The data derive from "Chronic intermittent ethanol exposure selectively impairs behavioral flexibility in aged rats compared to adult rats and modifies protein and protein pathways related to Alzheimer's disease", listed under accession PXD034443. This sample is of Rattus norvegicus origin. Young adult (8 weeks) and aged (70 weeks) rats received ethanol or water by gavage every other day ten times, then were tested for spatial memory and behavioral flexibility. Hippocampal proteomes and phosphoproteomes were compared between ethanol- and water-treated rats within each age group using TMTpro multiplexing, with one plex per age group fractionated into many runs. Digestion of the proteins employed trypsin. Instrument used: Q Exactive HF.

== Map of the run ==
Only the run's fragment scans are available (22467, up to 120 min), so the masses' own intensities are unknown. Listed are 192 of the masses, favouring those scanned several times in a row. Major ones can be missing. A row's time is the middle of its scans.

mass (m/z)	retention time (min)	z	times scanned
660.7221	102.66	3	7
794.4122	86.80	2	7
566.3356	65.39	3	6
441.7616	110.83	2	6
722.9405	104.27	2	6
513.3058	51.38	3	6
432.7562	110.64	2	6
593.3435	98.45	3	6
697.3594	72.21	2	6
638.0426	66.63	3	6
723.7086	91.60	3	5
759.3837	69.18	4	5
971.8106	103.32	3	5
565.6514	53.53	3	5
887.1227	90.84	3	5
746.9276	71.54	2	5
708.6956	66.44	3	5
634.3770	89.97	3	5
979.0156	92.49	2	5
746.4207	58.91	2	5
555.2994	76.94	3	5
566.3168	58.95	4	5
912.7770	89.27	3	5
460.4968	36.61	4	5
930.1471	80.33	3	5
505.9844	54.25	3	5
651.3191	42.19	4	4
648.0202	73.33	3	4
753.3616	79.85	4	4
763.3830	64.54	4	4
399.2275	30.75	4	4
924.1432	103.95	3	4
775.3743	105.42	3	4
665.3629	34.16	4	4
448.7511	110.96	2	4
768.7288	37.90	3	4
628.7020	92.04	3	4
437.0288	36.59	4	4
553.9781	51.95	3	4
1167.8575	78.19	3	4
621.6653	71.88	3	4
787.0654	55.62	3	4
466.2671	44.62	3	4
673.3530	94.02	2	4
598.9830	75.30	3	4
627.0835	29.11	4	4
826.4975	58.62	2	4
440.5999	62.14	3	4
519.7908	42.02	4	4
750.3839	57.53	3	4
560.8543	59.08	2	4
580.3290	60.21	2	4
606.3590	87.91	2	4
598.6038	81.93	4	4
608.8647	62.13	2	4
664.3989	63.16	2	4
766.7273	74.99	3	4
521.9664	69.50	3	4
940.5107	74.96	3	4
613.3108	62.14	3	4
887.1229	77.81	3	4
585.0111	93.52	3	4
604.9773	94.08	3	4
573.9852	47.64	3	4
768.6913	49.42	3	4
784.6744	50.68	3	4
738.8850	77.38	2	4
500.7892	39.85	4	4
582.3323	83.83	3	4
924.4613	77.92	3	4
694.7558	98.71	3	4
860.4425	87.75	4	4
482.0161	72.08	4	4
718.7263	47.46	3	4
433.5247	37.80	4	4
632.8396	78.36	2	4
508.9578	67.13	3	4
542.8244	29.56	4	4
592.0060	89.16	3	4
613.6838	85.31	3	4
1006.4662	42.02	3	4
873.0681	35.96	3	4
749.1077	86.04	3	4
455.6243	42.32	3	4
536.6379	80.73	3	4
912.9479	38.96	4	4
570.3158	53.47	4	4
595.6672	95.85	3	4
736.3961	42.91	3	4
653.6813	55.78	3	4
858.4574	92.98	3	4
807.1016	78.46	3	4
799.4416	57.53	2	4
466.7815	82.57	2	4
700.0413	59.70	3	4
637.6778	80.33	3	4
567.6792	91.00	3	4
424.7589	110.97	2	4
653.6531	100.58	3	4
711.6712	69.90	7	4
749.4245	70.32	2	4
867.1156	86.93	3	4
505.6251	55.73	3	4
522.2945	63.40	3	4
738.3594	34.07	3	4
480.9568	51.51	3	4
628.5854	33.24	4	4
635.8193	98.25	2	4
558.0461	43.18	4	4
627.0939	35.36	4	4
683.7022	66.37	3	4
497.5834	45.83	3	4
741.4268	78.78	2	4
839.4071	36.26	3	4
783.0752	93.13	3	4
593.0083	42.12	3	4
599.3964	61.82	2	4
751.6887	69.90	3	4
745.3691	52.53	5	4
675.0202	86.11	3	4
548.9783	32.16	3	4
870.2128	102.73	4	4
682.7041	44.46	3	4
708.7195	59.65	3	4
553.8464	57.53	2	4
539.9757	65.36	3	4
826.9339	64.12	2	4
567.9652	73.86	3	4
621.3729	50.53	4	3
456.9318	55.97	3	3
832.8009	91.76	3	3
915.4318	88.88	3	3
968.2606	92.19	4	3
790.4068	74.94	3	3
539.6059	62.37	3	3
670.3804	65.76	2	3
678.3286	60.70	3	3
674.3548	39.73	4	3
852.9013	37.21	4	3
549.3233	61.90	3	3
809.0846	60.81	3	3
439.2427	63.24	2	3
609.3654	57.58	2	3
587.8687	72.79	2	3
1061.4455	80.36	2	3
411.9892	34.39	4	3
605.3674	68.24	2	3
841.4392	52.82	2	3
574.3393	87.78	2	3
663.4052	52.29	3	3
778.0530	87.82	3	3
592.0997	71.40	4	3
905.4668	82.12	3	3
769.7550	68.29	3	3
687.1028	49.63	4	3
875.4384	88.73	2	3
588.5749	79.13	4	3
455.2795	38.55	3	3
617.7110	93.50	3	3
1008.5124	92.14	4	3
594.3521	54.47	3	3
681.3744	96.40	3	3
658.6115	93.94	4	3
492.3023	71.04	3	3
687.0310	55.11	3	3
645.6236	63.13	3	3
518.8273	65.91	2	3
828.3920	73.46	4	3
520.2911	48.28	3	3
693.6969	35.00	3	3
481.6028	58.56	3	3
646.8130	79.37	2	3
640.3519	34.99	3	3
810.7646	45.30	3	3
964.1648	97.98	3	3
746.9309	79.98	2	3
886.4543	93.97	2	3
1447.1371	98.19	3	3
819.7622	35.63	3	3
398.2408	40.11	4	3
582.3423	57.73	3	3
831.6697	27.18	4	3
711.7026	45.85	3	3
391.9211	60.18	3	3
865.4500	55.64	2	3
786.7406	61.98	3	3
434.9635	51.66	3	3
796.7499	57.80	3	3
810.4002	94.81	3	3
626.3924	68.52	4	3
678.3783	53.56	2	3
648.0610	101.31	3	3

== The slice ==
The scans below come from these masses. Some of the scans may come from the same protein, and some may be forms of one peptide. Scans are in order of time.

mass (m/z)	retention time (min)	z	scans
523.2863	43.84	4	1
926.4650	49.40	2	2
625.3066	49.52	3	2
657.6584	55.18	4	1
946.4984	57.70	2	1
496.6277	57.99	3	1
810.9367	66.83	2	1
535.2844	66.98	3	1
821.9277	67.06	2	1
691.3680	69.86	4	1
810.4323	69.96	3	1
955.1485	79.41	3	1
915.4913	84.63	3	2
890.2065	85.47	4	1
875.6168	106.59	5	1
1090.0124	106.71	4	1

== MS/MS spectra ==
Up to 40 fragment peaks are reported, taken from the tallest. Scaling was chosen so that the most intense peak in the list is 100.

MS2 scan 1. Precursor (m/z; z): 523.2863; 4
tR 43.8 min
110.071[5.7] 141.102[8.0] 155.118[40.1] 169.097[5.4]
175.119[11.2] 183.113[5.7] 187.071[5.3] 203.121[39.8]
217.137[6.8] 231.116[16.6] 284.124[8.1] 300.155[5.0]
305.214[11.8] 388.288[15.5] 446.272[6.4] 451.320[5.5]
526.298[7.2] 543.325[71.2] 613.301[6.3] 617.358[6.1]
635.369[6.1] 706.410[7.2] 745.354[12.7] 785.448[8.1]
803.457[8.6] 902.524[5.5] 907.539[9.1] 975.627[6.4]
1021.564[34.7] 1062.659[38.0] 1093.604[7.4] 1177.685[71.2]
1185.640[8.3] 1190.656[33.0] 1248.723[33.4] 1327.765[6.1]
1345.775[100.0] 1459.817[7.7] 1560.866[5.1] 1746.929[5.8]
Ion assignments:
* 175.12 = y(1) +R
* 446.27 = y(4) +GTI
* 543.33 = y(5) +P
* 975.63 = y(6) +K(+304.21)
* 1062.66 = y(7) +S
* 1177.69 = y(8) +D
* 1248.72 = y(9) +A
* 1345.78 = y(10) +P
* 1459.82 = y(11) +N
* 1560.87 = y(12) +T
* 1746.93 = y(14) +GE
* 231.12 = b(2) +VM
* 745.35 = b(7)
* 526.30 = y(5)-NH3
* 1327.77 = y(10)-H2O
* 613.30 = b(6)-H2O
* 203.12 = a(2)
* 141.10 = int PA-CO
* 169.10 = int PA
* 187.07 = int GE
* 284.12 = int PAD
* 300.16 = int LGE
* 617.36 = int DSK(+304.21)-H2O
* 635.37 = int DSK(+304.21)
* 706.41 = int ADSK(+304.21)
* 803.46 = int PADSK(+304.21)
* 305.21 = cleaved tag
Ranking:
- VMLGETNPADSK(+304.21)PGTIR, probability 0.99
Protein: Nucleoside diphosphate kinase A (Nme1, Q05982) (or a close relative)

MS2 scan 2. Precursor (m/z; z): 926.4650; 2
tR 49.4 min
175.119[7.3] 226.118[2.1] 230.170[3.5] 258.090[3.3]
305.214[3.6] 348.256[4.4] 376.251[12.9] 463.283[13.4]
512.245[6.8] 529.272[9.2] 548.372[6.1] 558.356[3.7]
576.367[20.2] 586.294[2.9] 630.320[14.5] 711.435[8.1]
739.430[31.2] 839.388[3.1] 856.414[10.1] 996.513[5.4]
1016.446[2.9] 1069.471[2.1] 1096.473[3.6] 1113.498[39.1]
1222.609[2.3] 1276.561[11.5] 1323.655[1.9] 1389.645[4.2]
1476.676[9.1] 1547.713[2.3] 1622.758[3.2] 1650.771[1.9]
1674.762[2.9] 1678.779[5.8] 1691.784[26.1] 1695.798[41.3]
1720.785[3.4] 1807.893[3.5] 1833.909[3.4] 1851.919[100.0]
Ion assignments:
* 175.12 = y(1) +R
* 529.27 = y(4) +PQE
* 630.32 = y(5) +T
* 856.41 = y(7) +PE
* 1016.45 = y(8) +C(+57.02)
* 1113.50 = y(9) +P
* 1276.56 = y(10) +Y
* 1389.65 = y(11) +L
* 1476.68 = y(12) +S
* 376.25 = b(1) +(+304.21)-A
* 463.28 = b(2) +S
* 576.37 = b(3) +L
* 739.43 = b(4) +Y
* 996.51 = b(6) +PC(+57.02)
* 1222.61 = b(8) +PE
* 1323.66 = b(9) +T
* 512.25 = y(4)-NH3
* 839.39 = y(7)-NH3
* 1096.47 = y(9)-NH3
* 558.36 = b(3)-H2O
* 348.26 = a(1)
* 548.37 = a(3)
* 711.44 = a(4)
* 1851.92 = parent
* 226.12 = int PQ
* 258.09 = int PC(+57.02)
* 305.21 = cleaved tag
Ranking:
- (+304.21)-ASLYPC(+57.02)PETPQER, probability 0.99
Protein: V-type proton ATPase 116 kDa subunit a 1 (Atp6v0a1, P25286)

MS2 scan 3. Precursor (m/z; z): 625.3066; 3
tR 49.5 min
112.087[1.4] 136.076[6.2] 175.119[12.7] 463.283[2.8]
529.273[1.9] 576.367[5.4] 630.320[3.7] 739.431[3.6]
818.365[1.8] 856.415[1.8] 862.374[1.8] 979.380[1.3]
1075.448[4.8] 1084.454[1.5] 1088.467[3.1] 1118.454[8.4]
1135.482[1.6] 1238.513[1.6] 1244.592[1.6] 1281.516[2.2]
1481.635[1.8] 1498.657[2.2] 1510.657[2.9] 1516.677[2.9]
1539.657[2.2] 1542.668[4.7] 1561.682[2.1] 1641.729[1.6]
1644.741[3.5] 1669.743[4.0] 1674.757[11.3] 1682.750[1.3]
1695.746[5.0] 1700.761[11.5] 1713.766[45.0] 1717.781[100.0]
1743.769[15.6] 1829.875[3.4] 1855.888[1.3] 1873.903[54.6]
Compared with scan 2, this peptide measures about 21.98 Da heavier. Shared peaks include that scan's b(2), b(3), b(4), y(1), y(4) and y(5). Shifted by that mass: that scan's b(8) to 1244.59, y(9) to 1135.48, y(12) to 1498.66.
Ion assignments:
* 175.12 = y(1) +R
* 529.27 = y(4) +PQE
* 630.32 = y(5) +T
* 1135.48 = y(9)
* 1498.66 = y(12) +SLY
* 463.28 = b(2) +(+304.21)-AS
* 576.37 = b(3) +L
* 739.43 = b(4) +Y
* 1244.59 = b(8)
* 1118.45 = y(9)-NH3
* 1281.52 = y(10)-NH3
* 1481.64 = y(12)-NH3
* 1873.90 = parent
* 112.09 = immonium R-NH3
* 136.08 = immonium Y
Ranking:
- (+304.21)-ASLYPC(+57.02)PETPQER with a sodium ion in place of a proton (+21.982 Da) (unlocalised), probability 0.90
Protein: V-type proton ATPase 116 kDa subunit a 1 (Atp6v0a1, P25286)

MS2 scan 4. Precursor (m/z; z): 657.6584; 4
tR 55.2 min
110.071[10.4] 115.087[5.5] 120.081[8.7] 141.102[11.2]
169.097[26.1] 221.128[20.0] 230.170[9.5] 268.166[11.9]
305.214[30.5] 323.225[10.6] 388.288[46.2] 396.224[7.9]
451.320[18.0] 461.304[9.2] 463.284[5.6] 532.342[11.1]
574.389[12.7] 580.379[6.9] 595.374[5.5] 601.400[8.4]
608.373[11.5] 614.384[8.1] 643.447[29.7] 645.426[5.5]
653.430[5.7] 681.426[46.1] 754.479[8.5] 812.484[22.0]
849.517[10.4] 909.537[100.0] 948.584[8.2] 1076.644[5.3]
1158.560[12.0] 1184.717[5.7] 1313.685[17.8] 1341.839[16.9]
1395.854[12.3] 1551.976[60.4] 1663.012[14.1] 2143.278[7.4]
Ion assignments:
* 451.32 = y(1) +K(+304.21)
* 614.38 = y(2) +Y
* 812.48 = y(4) +PT
* 909.54 = y(5) +P
* 1341.84 = y(6) +K(+304.21)
* 1551.98 = y(8) +PL
* 681.43 = b(3) +TFK(+304.21)
* 849.52 = b(5) +PA
* 948.58 = b(6) +V
* 1076.64 = b(7) +Q
* 1663.01 = y(9)-NH3
* 221.13 = a(2)
* 653.43 = a(3)
* 141.10 = int PA-CO
* 169.10 = int PA
* 268.17 = int PAV
* 396.22 = int PAVQ
* 580.38 = int FK(+304.21)
* 601.40 = int K(+304.21)PA
* 643.45 = int PLK(+304.21)
* 120.08 = immonium F
* 305.21 = cleaved tag
Ranking:
- TFK(+304.21)PAVQPLK(+304.21)PPTYK(+304.21), probability 0.99
Protein: Mitochondrial ribosomal protein S22 (Mrps22, Q0D2L2)

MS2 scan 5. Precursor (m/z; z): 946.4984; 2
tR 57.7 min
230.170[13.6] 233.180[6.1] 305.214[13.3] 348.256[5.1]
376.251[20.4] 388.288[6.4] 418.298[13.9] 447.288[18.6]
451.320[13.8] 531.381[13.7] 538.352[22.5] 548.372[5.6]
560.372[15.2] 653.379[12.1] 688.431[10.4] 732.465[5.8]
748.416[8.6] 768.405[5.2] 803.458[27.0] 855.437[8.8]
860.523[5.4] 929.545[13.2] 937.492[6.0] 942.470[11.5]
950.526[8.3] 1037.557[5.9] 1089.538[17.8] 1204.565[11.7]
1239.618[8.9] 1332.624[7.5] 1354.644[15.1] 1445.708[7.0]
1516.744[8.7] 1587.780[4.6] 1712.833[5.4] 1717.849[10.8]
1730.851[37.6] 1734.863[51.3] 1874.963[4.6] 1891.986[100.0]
Ion assignments:
* 451.32 = y(1) +K(+304.21)
* 538.35 = y(2) +S
* 653.38 = y(3) +D
* 768.41 = y(4) +D
* 855.44 = y(5) +S
* 942.47 = y(6) +S
* 1089.54 = y(7) +F
* 1204.57 = y(8) +D
* 1332.62 = y(9) +Q
* 1445.71 = y(10) +L
* 1516.74 = y(11) +A
* 376.25 = b(1) +(+304.21)-A
* 447.29 = b(2) +A
* 560.37 = b(3) +L
* 688.43 = b(4) +Q
* 803.46 = b(5) +D
* 950.53 = b(6) +F
* 1037.56 = b(7) +S
* 1239.62 = b(9) +SD
* 1354.64 = b(10) +D
* 348.26 = a(1)
* 937.49 = parent-H2O^2
* 1891.99 = parent
* 305.21 = cleaved tag
Ranking:
- (+304.21)-AALQDFSSDDSK(+304.21), probability 0.99
Protein: a variant or close relative of Arf-GAP with coiled-coil, ANK repeat and PH domain-containing protein 2 (Acap2, Q5FVC7)

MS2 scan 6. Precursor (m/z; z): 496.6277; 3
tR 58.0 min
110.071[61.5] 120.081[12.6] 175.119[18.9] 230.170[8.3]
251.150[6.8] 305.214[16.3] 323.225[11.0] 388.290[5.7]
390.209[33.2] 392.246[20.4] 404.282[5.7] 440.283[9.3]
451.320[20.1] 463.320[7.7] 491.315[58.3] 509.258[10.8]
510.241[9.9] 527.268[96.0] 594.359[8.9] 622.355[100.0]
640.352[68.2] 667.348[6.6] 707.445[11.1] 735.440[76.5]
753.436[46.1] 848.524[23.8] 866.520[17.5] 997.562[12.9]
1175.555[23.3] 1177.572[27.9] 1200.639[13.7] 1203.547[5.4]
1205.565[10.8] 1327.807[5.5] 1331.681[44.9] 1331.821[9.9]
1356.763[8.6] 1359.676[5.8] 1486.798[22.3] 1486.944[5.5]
Ion assignments:
* 175.12 = y(1) +R
* 390.21 = y(3) +SQ
* 527.27 = y(4) +H
* 640.35 = y(5) +L
* 753.44 = y(6) +L
* 866.52 = y(7) +L
* 997.56 = y(8) +M
* 392.25 = b(1) +(+304.21)-S
* 491.32 = b(2) +V
* 622.36 = b(3) +M
* 735.44 = b(4) +L
* 848.52 = b(5) +L
* 509.26 = y(4)-H2O
* 510.24 = y(4)-NH3
* 463.32 = a(2)
* 594.36 = a(3)
* 707.45 = a(4)
* 251.15 = int LH
* 110.07 = immonium H
* 305.21 = cleaved tag
Ranking:
- (+304.21)-SVMLLLHSQR, probability 0.99
Protein: Teneurin transmembrane protein 1 (Tenm1, A0ABK0LR19)

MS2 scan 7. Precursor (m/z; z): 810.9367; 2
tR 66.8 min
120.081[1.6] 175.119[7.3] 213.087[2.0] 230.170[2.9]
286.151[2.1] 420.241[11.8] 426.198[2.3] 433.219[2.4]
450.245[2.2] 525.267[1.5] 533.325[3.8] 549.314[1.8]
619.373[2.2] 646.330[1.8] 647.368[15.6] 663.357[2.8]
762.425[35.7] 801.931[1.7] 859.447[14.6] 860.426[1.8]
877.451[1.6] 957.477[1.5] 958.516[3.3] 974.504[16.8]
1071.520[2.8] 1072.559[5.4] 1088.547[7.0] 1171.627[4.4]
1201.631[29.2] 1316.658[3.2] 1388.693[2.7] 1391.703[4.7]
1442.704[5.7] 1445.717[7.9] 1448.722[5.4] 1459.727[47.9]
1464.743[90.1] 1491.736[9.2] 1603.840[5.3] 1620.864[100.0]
Ion assignments:
* 175.12 = y(1) +R
* 450.25 = y(3) +FQ
* 549.31 = y(4) +V
* 663.36 = y(5) +N
* 762.43 = y(6) +V
* 877.45 = y(7) +D
* 974.50 = y(8) +P
* 1088.55 = y(9) +N
* 1201.63 = y(10) +L
* 420.24 = b(1) +(+304.21)-D
* 533.33 = b(2) +L
* 647.37 = b(3) +N
* 859.45 = b(5) +PD
* 958.52 = b(6) +V
* 1072.56 = b(7) +N
* 1171.63 = b(8) +V
* 286.15 = y(2)-NH3
* 433.22 = y(3)-NH3
* 646.33 = y(5)-NH3
* 860.43 = y(7)-NH3
* 957.48 = y(8)-NH3
* 1071.52 = y(9)-NH3
* 619.37 = a(3)
* 801.93 = parent-H2O^2
* 1620.86 = parent
* 426.20 = int NPDV
* 525.27 = int PDVNV
* 120.08 = immonium F
Ranking:
- (+304.21)-DLNPDVNVFQR, probability 0.99
Protein: V-type proton ATPase 116 kDa subunit a 1 (Atp6v0a1, P25286)

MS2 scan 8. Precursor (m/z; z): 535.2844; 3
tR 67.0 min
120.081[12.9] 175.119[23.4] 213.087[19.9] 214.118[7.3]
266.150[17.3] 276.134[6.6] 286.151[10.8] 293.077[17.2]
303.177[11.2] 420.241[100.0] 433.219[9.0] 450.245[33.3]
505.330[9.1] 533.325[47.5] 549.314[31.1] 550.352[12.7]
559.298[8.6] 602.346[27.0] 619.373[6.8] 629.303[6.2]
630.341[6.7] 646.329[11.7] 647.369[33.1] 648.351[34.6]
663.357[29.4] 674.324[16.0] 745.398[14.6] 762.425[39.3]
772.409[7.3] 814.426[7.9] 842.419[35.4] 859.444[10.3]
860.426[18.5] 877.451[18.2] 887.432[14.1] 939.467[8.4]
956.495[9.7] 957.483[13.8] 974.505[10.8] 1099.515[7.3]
Relative to scan 7, this peptide measures about 17.03 Da lighter. Recurring here: that scan's b(2), y(1), y(3), y(4), y(5), y(6), y(7) and y(8). Shifted by that mass: scan 7's b(3) to 630.34, b(5) to 842.42.
Ion assignments:
* 175.12 = y(1) +R
* 303.18 = y(2) +Q
* 450.25 = y(3) +F
* 549.31 = y(4) +V
* 663.36 = y(5) +N
* 762.43 = y(6) +V
* 877.45 = y(7) +D
* 974.51 = y(8) +P
* 420.24 = b(1) +(+304.21)-D
* 533.33 = b(2) +L
* 630.34 = b(3) +N(-17.03)
* 842.42 = b(5) +PD
* 286.15 = y(2)-NH3
* 433.22 = y(3)-NH3
* 646.33 = y(5)-NH3
* 745.40 = y(6)-NH3
* 859.44 = y(7)-H2O
* 860.43 = y(7)-NH3
* 956.50 = y(8)-H2O
* 957.48 = y(8)-NH3
* 505.33 = a(2)
* 602.35 = a(3)
* 814.43 = a(5)
* 213.09 = int PD
* 214.12 = int VN
* 276.13 = int FQ
* 120.08 = immonium F
Ranking:
- (+304.21)-DLN(-17.03)PDVNVFQR, probability 0.65
Protein: V-type proton ATPase 116 kDa subunit a 1 (Atp6v0a1, P25286), if the peptide is right

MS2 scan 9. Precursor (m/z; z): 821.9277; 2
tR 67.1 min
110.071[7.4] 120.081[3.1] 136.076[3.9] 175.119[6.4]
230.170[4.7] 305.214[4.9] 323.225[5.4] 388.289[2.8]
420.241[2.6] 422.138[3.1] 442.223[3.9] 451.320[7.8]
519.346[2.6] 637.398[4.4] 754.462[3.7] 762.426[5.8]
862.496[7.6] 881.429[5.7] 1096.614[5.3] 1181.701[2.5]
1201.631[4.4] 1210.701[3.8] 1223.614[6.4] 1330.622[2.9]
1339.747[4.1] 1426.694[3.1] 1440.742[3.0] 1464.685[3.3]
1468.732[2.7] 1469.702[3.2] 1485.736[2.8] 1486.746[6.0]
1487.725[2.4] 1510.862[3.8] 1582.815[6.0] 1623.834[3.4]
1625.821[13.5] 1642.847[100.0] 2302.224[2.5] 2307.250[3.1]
Ion assignments:
* 175.12 = y(1) +R
* 762.43 = y(6)
* 1201.63 = y(10)
* 442.22 = b(1) +(+304.21)-D(+21.98)
* 881.43 = b(5)
* 1468.73 = b(10)
* 1440.74 = a(10)
* 1642.85 = parent
* 120.08 = immonium F
* 305.21 = cleaved tag
Ranking:
- (+304.21)-DLNPDVNVFQR and a sodium ion in place of a proton (+21.982 Da), position not fixed by the fragments, probability 0.40
Protein: V-type proton ATPase 116 kDa subunit a 1 (Atp6v0a1, P25286), if the peptide is right

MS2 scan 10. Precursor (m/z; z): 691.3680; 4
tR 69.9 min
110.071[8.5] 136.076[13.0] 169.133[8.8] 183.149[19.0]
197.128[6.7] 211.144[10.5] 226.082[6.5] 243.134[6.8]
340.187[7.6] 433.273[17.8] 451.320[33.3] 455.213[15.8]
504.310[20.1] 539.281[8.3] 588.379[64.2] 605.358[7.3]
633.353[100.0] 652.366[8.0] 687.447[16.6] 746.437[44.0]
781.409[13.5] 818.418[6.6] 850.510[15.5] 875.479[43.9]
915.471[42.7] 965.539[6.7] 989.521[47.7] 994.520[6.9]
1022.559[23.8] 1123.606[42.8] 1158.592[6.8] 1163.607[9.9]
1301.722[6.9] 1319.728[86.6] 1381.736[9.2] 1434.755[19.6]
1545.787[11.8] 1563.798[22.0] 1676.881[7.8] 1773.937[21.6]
Ion assignments:
* 451.32 = y(1) +K(+304.21)
* 588.38 = y(2) +H
* 687.45 = y(3) +V
* 850.51 = y(4) +Y
* 965.54 = y(5) +D
* 1022.56 = y(6) +G
* 1123.61 = y(7) +T
* 1319.73 = y(9) +PV
* 1434.76 = y(10) +D
* 1563.80 = y(11) +E
* 1676.88 = y(12) +L
* 1773.94 = y(13) +P
* 433.27 = b(1) +(+304.21)-Q
* 504.31 = b(2) +A
* 633.35 = b(3) +E
* 746.44 = b(4) +I
* 875.48 = b(5) +E
* 989.52 = b(6) +N
* 1301.72 = y(9)-H2O
* 1545.79 = y(11)-H2O
* 605.36 = a(3)
* 1381.74 = parent^2
* 169.13 = int PV-CO
* 183.15 = int PL-CO
* 197.13 = int PV
* 211.14 = int PL
* 243.13 = int EI
* 340.19 = int PLE
* 455.21 = int PLED
* 110.07 = immonium H
* 136.08 = immonium Y
Ranking:
- (+304.21)-QAEIENPLEDPVTGDYVHK(+304.21), probability 0.99
Protein: V-type proton ATPase 116 kDa subunit a 1 (Atp6v0a1, P25286)

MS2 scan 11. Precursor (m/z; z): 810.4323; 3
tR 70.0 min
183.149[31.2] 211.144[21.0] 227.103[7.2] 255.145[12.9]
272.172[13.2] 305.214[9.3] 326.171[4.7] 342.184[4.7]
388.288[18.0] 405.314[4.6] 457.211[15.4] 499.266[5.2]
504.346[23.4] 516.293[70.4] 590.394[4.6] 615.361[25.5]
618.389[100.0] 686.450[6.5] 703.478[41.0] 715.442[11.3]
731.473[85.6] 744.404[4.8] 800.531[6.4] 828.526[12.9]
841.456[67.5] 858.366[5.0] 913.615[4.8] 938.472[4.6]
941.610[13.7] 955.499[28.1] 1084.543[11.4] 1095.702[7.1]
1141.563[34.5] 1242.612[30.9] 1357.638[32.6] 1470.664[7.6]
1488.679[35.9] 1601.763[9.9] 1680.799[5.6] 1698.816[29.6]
Ion assignments:
* 272.17 = y(2) +PR
* 516.29 = y(4) +PF
* 615.36 = y(5) +V
* 744.40 = y(6) +E
* 841.46 = y(7) +P
* 955.50 = y(8) +N
* 1084.54 = y(9) +E
* 1141.56 = y(10) +G
* 1242.61 = y(11) +T
* 1357.64 = y(12) +D
* 1488.68 = y(13) +M
* 1601.76 = y(14) +I
* 1698.82 = y(15) +P
* 504.35 = b(2) +K(+304.21)A
* 618.39 = b(3) +N
* 731.47 = b(4) +I
* 828.53 = b(5) +P
* 941.61 = b(6) +I
* 255.15 = y(2)-NH3
* 499.27 = y(4)-NH3
* 938.47 = y(8)-NH3
* 1470.66 = y(13)-H2O
* 1680.80 = y(15)-H2O
* 405.31 = a(1)
* 590.39 = a(3)
* 703.48 = a(4)
* 800.53 = a(5)
* 913.62 = a(6)
* 183.15 = int IP-CO
* 211.14 = int IP
* 227.10 = int PE
* 326.17 = int PEV
* 342.18 = int PIM
* 457.21 = int PIMD
* 305.21 = cleaved tag
Ranking:
- K(+304.21)ANIPIMDTGENPEVPFPR, probability 0.85
- (+304.21)-KANIPIMDTGENPEVPFPR, probability 0.15
Protein: V-type proton ATPase 116 kDa subunit a 1 (Atp6v0a1, P25286)

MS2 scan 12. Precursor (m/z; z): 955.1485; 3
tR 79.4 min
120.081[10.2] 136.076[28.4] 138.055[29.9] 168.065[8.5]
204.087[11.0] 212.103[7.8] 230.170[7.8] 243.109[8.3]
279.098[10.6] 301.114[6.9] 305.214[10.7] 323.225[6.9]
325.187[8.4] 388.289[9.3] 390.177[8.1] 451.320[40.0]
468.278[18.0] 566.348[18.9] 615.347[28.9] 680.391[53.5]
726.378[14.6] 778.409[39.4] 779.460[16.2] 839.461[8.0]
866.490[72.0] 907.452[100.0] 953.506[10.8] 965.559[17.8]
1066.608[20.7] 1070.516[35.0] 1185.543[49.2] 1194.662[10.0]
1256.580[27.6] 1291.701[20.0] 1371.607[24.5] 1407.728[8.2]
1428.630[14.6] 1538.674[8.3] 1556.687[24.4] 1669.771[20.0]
Ion assignments:
* 451.32 = y(1) +K(+304.21)
* 566.35 = y(2) +D
* 680.39 = y(3) +N
* 779.46 = y(4) +V
* 866.49 = y(5) +S
* 965.56 = y(6) +V
* 1066.61 = y(7) +T
* 1194.66 = y(8) +Q
* 468.28 = b(1) +(+304.21)-Y
* 615.35 = b(2) +F
* 778.41 = b(3) +Y
* 907.45 = b(4) +E
* 1070.52 = b(5) +Y
* 1185.54 = b(6) +D
* 1256.58 = b(7) +A
* 1371.61 = b(8) +D
* 1428.63 = b(9) +G
* 1556.69 = b(10) +Q
* 1669.77 = b(11) +L
* 1538.67 = b(10)-H2O
* 279.10 = int YD
* 301.11 = int DGQ
* 120.08 = immonium F
* 136.08 = immonium Y
* 305.21 = cleaved tag
Ranking:
- (+304.21)-YFYEYDADGQLQTVSVNDK(+304.21), probability 0.99
Protein: Teneurin transmembrane protein 1 (Tenm1, A0ABK0LR19)

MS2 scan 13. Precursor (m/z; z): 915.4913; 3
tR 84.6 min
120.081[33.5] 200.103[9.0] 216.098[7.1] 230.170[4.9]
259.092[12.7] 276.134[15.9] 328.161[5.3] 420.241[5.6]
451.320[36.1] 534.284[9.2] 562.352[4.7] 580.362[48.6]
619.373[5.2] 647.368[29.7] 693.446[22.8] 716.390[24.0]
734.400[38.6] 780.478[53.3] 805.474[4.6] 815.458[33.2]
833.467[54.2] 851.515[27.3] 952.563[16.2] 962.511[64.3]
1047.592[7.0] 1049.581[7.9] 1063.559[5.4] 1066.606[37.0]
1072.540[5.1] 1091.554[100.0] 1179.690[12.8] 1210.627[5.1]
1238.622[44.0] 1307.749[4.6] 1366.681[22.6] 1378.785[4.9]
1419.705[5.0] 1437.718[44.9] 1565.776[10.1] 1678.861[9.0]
Ion assignments:
* 451.32 = y(1) +K(+304.21)
* 580.36 = y(2) +E
* 693.45 = y(3) +L
* 780.48 = y(4) +S
* 851.52 = y(5) +A
* 952.56 = y(6) +T
* 1066.61 = y(7) +N
* 1179.69 = y(8) +I
* 1307.75 = y(9) +Q
* 1378.79 = y(10) +A
* 420.24 = b(1) +(+304.21)-D
* 534.28 = b(2) +N
* 647.37 = b(3) +I
* 734.40 = b(4) +S
* 833.47 = b(5) +V
* 962.51 = b(6) +E
* 1091.55 = b(7) +E
* 1238.62 = b(8) +F
* 1366.68 = b(9) +Q
* 1437.72 = b(10) +A
* 1565.78 = b(11) +Q
* 1678.86 = b(12) +I
* 562.35 = y(2)-H2O
* 1049.58 = y(7)-NH3
* 716.39 = b(4)-H2O
* 815.46 = b(5)-H2O
* 1419.71 = b(10)-H2O
* 619.37 = a(3)
* 805.47 = a(5)
* 1063.56 = a(7)
* 1210.63 = a(8)
* 200.10 = int QA
* 216.10 = int NT
* 259.09 = int EE
* 276.13 = int FQ
* 328.16 = int QAQ
* 120.08 = immonium F
Ranking:
- (+304.21)-DNISVEEFQAQINTASLEK(+304.21), probability 0.99
Protein: Phosphatidylinositol-3,4,5-trisphosphate-dependent Rac exchange factor 2 (Prex2, A0ABK0L6V7)

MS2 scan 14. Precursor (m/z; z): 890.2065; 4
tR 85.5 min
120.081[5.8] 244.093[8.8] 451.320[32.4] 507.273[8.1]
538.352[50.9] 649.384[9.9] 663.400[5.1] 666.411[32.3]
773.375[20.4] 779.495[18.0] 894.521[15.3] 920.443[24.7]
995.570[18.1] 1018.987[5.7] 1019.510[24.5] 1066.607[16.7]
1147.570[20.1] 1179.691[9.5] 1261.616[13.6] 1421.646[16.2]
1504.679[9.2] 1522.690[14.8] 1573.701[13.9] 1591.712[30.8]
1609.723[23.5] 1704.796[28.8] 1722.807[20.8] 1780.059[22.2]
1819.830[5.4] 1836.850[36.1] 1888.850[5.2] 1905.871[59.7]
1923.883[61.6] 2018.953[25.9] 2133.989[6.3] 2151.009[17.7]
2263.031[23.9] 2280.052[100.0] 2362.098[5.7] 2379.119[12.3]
Ion assignments:
* 451.32 = y(1) +K(+304.21)
* 538.35 = y(2) +S
* 666.41 = y(3) +Q
* 779.50 = y(4) +L
* 894.52 = y(5) +D
* 995.57 = y(6) +T
* 1066.61 = y(7) +A
* 1179.69 = y(8) +I
* 507.27 = b(2) +(+304.21)-SD
* 773.38 = b(4) +EH
* 920.44 = b(5) +F
* 1019.51 = b(6) +V
* 1147.57 = b(7) +Q
* 1261.62 = b(8) +N
* 1421.65 = b(9) +C(+57.02)
* 1522.69 = b(10) +T
* 1609.72 = b(11) +S
* 1722.81 = b(12) +L
* 1836.85 = b(13) +N
* 1923.88 = b(14) +S
* 1018.99 = b(15)^2 +L
* 2151.01 = b(16) +N
* 2280.05 = b(17) +E
* 2379.12 = b(18) +V
* 649.38 = y(3)-NH3
* 1504.68 = b(10)-H2O
* 1591.71 = b(11)-H2O
* 1704.80 = b(12)-H2O
* 1819.83 = b(13)-NH3
* 1905.87 = b(14)-H2O
* 2018.95 = b(15)-H2O
* 2133.99 = b(16)-NH3
* 2263.03 = b(17)-NH3
* 2362.10 = b(18)-NH3
* 244.09 = int NE
* 120.08 = immonium F
Ranking:
- (+304.21)-SDEHFVQNC(+57.02)TSLNSLNEVIATDLQSK(+304.21), probability 0.99
Protein: Phosphatidylinositol-3,4,5-trisphosphate-dependent Rac exchange factor 2 (Prex2, A0ABK0L6V7)

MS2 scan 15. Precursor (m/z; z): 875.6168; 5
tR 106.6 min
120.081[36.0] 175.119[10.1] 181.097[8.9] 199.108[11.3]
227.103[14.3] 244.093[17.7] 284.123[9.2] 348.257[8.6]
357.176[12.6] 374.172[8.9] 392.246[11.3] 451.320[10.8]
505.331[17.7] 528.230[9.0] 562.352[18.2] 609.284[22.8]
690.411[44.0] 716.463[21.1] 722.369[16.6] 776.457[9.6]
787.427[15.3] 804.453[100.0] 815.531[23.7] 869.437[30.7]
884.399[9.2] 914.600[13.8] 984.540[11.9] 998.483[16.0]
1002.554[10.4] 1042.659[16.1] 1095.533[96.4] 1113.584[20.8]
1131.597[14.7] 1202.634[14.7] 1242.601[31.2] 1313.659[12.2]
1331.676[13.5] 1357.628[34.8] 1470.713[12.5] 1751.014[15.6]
Ion assignments:
* 175.12 = y(1) +R
* 609.28 = y(5)
* 722.37 = y(6) +L
* 869.44 = y(7) +F
* 998.48 = y(8) +E
* 1095.53 = y(9) +P
* 1242.60 = y(10) +F
* 1357.63 = y(11) +D
* 1470.71 = y(12) +I
* 392.25 = b(1) +(+304.21)-S
* 505.33 = b(2) +L
* 562.35 = b(3) +G
* 690.41 = b(4) +Q
* 804.45 = b(5) +N
* 1002.55 = b(7) +PT
* 1131.60 = b(8) +E
* 1202.63 = b(9) +A
* 1331.68 = b(10) +E
* 787.43 = b(5)-NH3
* 984.54 = b(7)-H2O
* 1113.58 = b(8)-H2O
* 1313.66 = b(10)-H2O
* 776.46 = a(5)
* 181.10 = int PT-H2O
* 199.11 = int PT
* 227.10 = int PE
* 244.09 = int QD
* 357.18 = int LQD
* 374.17 = int FPE
* 528.23 = int PTEAE
* 120.08 = immonium F
Ranking:
- (+304.21)-SLGQNPTEAELQDMINEVDADGNGTIDFPEFLTMMAR, probability 0.99
Protein: Calmodulin-1 (Calm1, P0DP29)

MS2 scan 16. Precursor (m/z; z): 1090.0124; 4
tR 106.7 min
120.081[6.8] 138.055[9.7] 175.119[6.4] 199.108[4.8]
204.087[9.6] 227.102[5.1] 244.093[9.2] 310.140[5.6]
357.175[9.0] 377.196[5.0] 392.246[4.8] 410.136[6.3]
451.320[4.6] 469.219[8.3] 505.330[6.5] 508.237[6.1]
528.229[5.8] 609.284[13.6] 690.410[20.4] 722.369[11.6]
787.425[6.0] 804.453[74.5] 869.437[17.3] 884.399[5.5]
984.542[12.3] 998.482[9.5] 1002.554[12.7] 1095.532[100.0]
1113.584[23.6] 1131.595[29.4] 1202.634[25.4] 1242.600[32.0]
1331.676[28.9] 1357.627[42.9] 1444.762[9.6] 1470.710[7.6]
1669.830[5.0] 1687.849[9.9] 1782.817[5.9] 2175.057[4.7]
Against scan 15, the neutral mass is about 17.03 Da lighter. Shared peaks include that scan's y(5), y(6), y(7), y(8), y(9), y(10), y(11) and y(12).
Ion assignments:
* 175.12 = y(1) +R
* 377.20 = y(3) +MA
* 508.24 = y(4) +M
* 609.28 = y(5) +T
* 722.37 = y(6) +L
* 869.44 = y(7) +F
* 998.48 = y(8) +E
* 1095.53 = y(9) +P
* 1242.60 = y(10) +F
* 1357.63 = y(11) +D
* 1470.71 = y(12) +I
* 1782.82 = y(16)
* 392.25 = b(1) +(+304.21)-S
* 505.33 = b(2) +L
* 690.41 = b(4) +GQ
* 804.45 = b(5) +N
* 1002.55 = b(7) +PT
* 1131.60 = b(8) +E
* 1202.63 = b(9) +A
* 1331.68 = b(10) +E
* 1444.76 = b(11) +L
* 1687.85 = b(13) +QD
* 2175.06 = b(17)
* 787.43 = b(5)-NH3
* 984.54 = b(7)-H2O
* 1113.58 = b(8)-H2O
* 1669.83 = b(13)-H2O
* 199.11 = int PT
* 227.10 = int PE
* 244.09 = int QD
* 357.18 = int LQD
* 528.23 = int PTEAE
* 120.08 = immonium F
Ranking:
- (+304.21)-SLGQNPTEAELQDMINEVDADGN(-17.03)GTIDFPEFLTMMAR, probability 0.65
Protein: Calmodulin-1 (Calm1, P0DP29), if the peptide is right

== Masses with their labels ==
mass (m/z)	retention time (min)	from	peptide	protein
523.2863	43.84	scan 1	VMLGETNPADSK(+304.21)PGTIR	Nme1 (or a close relative)
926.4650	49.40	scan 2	(+304.21)-ASLYPC(+57.02)PETPQER	Atp6v0a1
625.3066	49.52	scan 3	(+304.21)-ASLYPC(+57.02)PETPQER plus a sodium ion in place of a proton (+21.982 Da), site not determined	Atp6v0a1
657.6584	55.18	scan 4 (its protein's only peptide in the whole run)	TFK(+304.21)PAVQPLK(+304.21)PPTYK(+304.21)	Mrps22 (rests on one peptide)
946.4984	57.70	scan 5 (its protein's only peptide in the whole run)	(+304.21)-AALQDFSSDDSK(+304.21)	a variant or close relative of Acap2 (rests on one peptide)
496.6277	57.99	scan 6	(+304.21)-SVMLLLHSQR	Tenm1
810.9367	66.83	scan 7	(+304.21)-DLNPDVNVFQR	Atp6v0a1
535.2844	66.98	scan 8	(+304.21)-DLN(-17.03)PDVNVFQR (uncertain)	Atp6v0a1, if the peptide is right
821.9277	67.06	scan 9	(+304.21)-DLNPDVNVFQR with a sodium ion in place of a proton (+21.982 Da); the site is not settled (only a guess)	Atp6v0a1, if the peptide is right
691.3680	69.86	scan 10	(+304.21)-QAEIENPLEDPVTGDYVHK(+304.21)	Atp6v0a1
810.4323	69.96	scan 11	K(+304.21)ANIPIMDTGENPEVPFPR (site uncertain)	Atp6v0a1
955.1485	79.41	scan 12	(+304.21)-YFYEYDADGQLQTVSVNDK(+304.21)	Tenm1
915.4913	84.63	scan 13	(+304.21)-DNISVEEFQAQINTASLEK(+304.21)	Prex2
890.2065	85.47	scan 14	(+304.21)-SDEHFVQNC(+57.02)TSLNSLNEVIATDLQSK(+304.21)	Prex2
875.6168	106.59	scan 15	(+304.21)-SLGQNPTEAELQDMINEVDADGNGTIDFPEFLTMMAR	Calm1
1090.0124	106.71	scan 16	(+304.21)-SLGQNPTEAELQDMINEVDADGN(-17.03)GTIDFPEFLTMMAR (uncertain)	Calm1, if the peptide is right

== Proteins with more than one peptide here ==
- Scans 2, 3, 7, 10 and 11: 4 peptides of V-type proton ATPase 116 kDa subunit a 1 (Atp6v0a1, P25286). These scans cover residues 39-49, 74-92, 199-217 and 242-254 of its 838 residues. Scans 8 and 9 may belong here too.
- Scans 6 and 12: 2 peptides of Teneurin transmembrane protein 1 (Tenm1, A0ABK0LR19). These scans cover residues 1926-1935 and 2185-2203 of its 2761 residues.
- Scans 13 and 14: 2 peptides of Phosphatidylinositol-3,4,5-trisphosphate-dependent Rac exchange factor 2 (Prex2, A0ABK0L6V7). These scans cover residues 851-876 and 1414-1432 of its 1598 residues.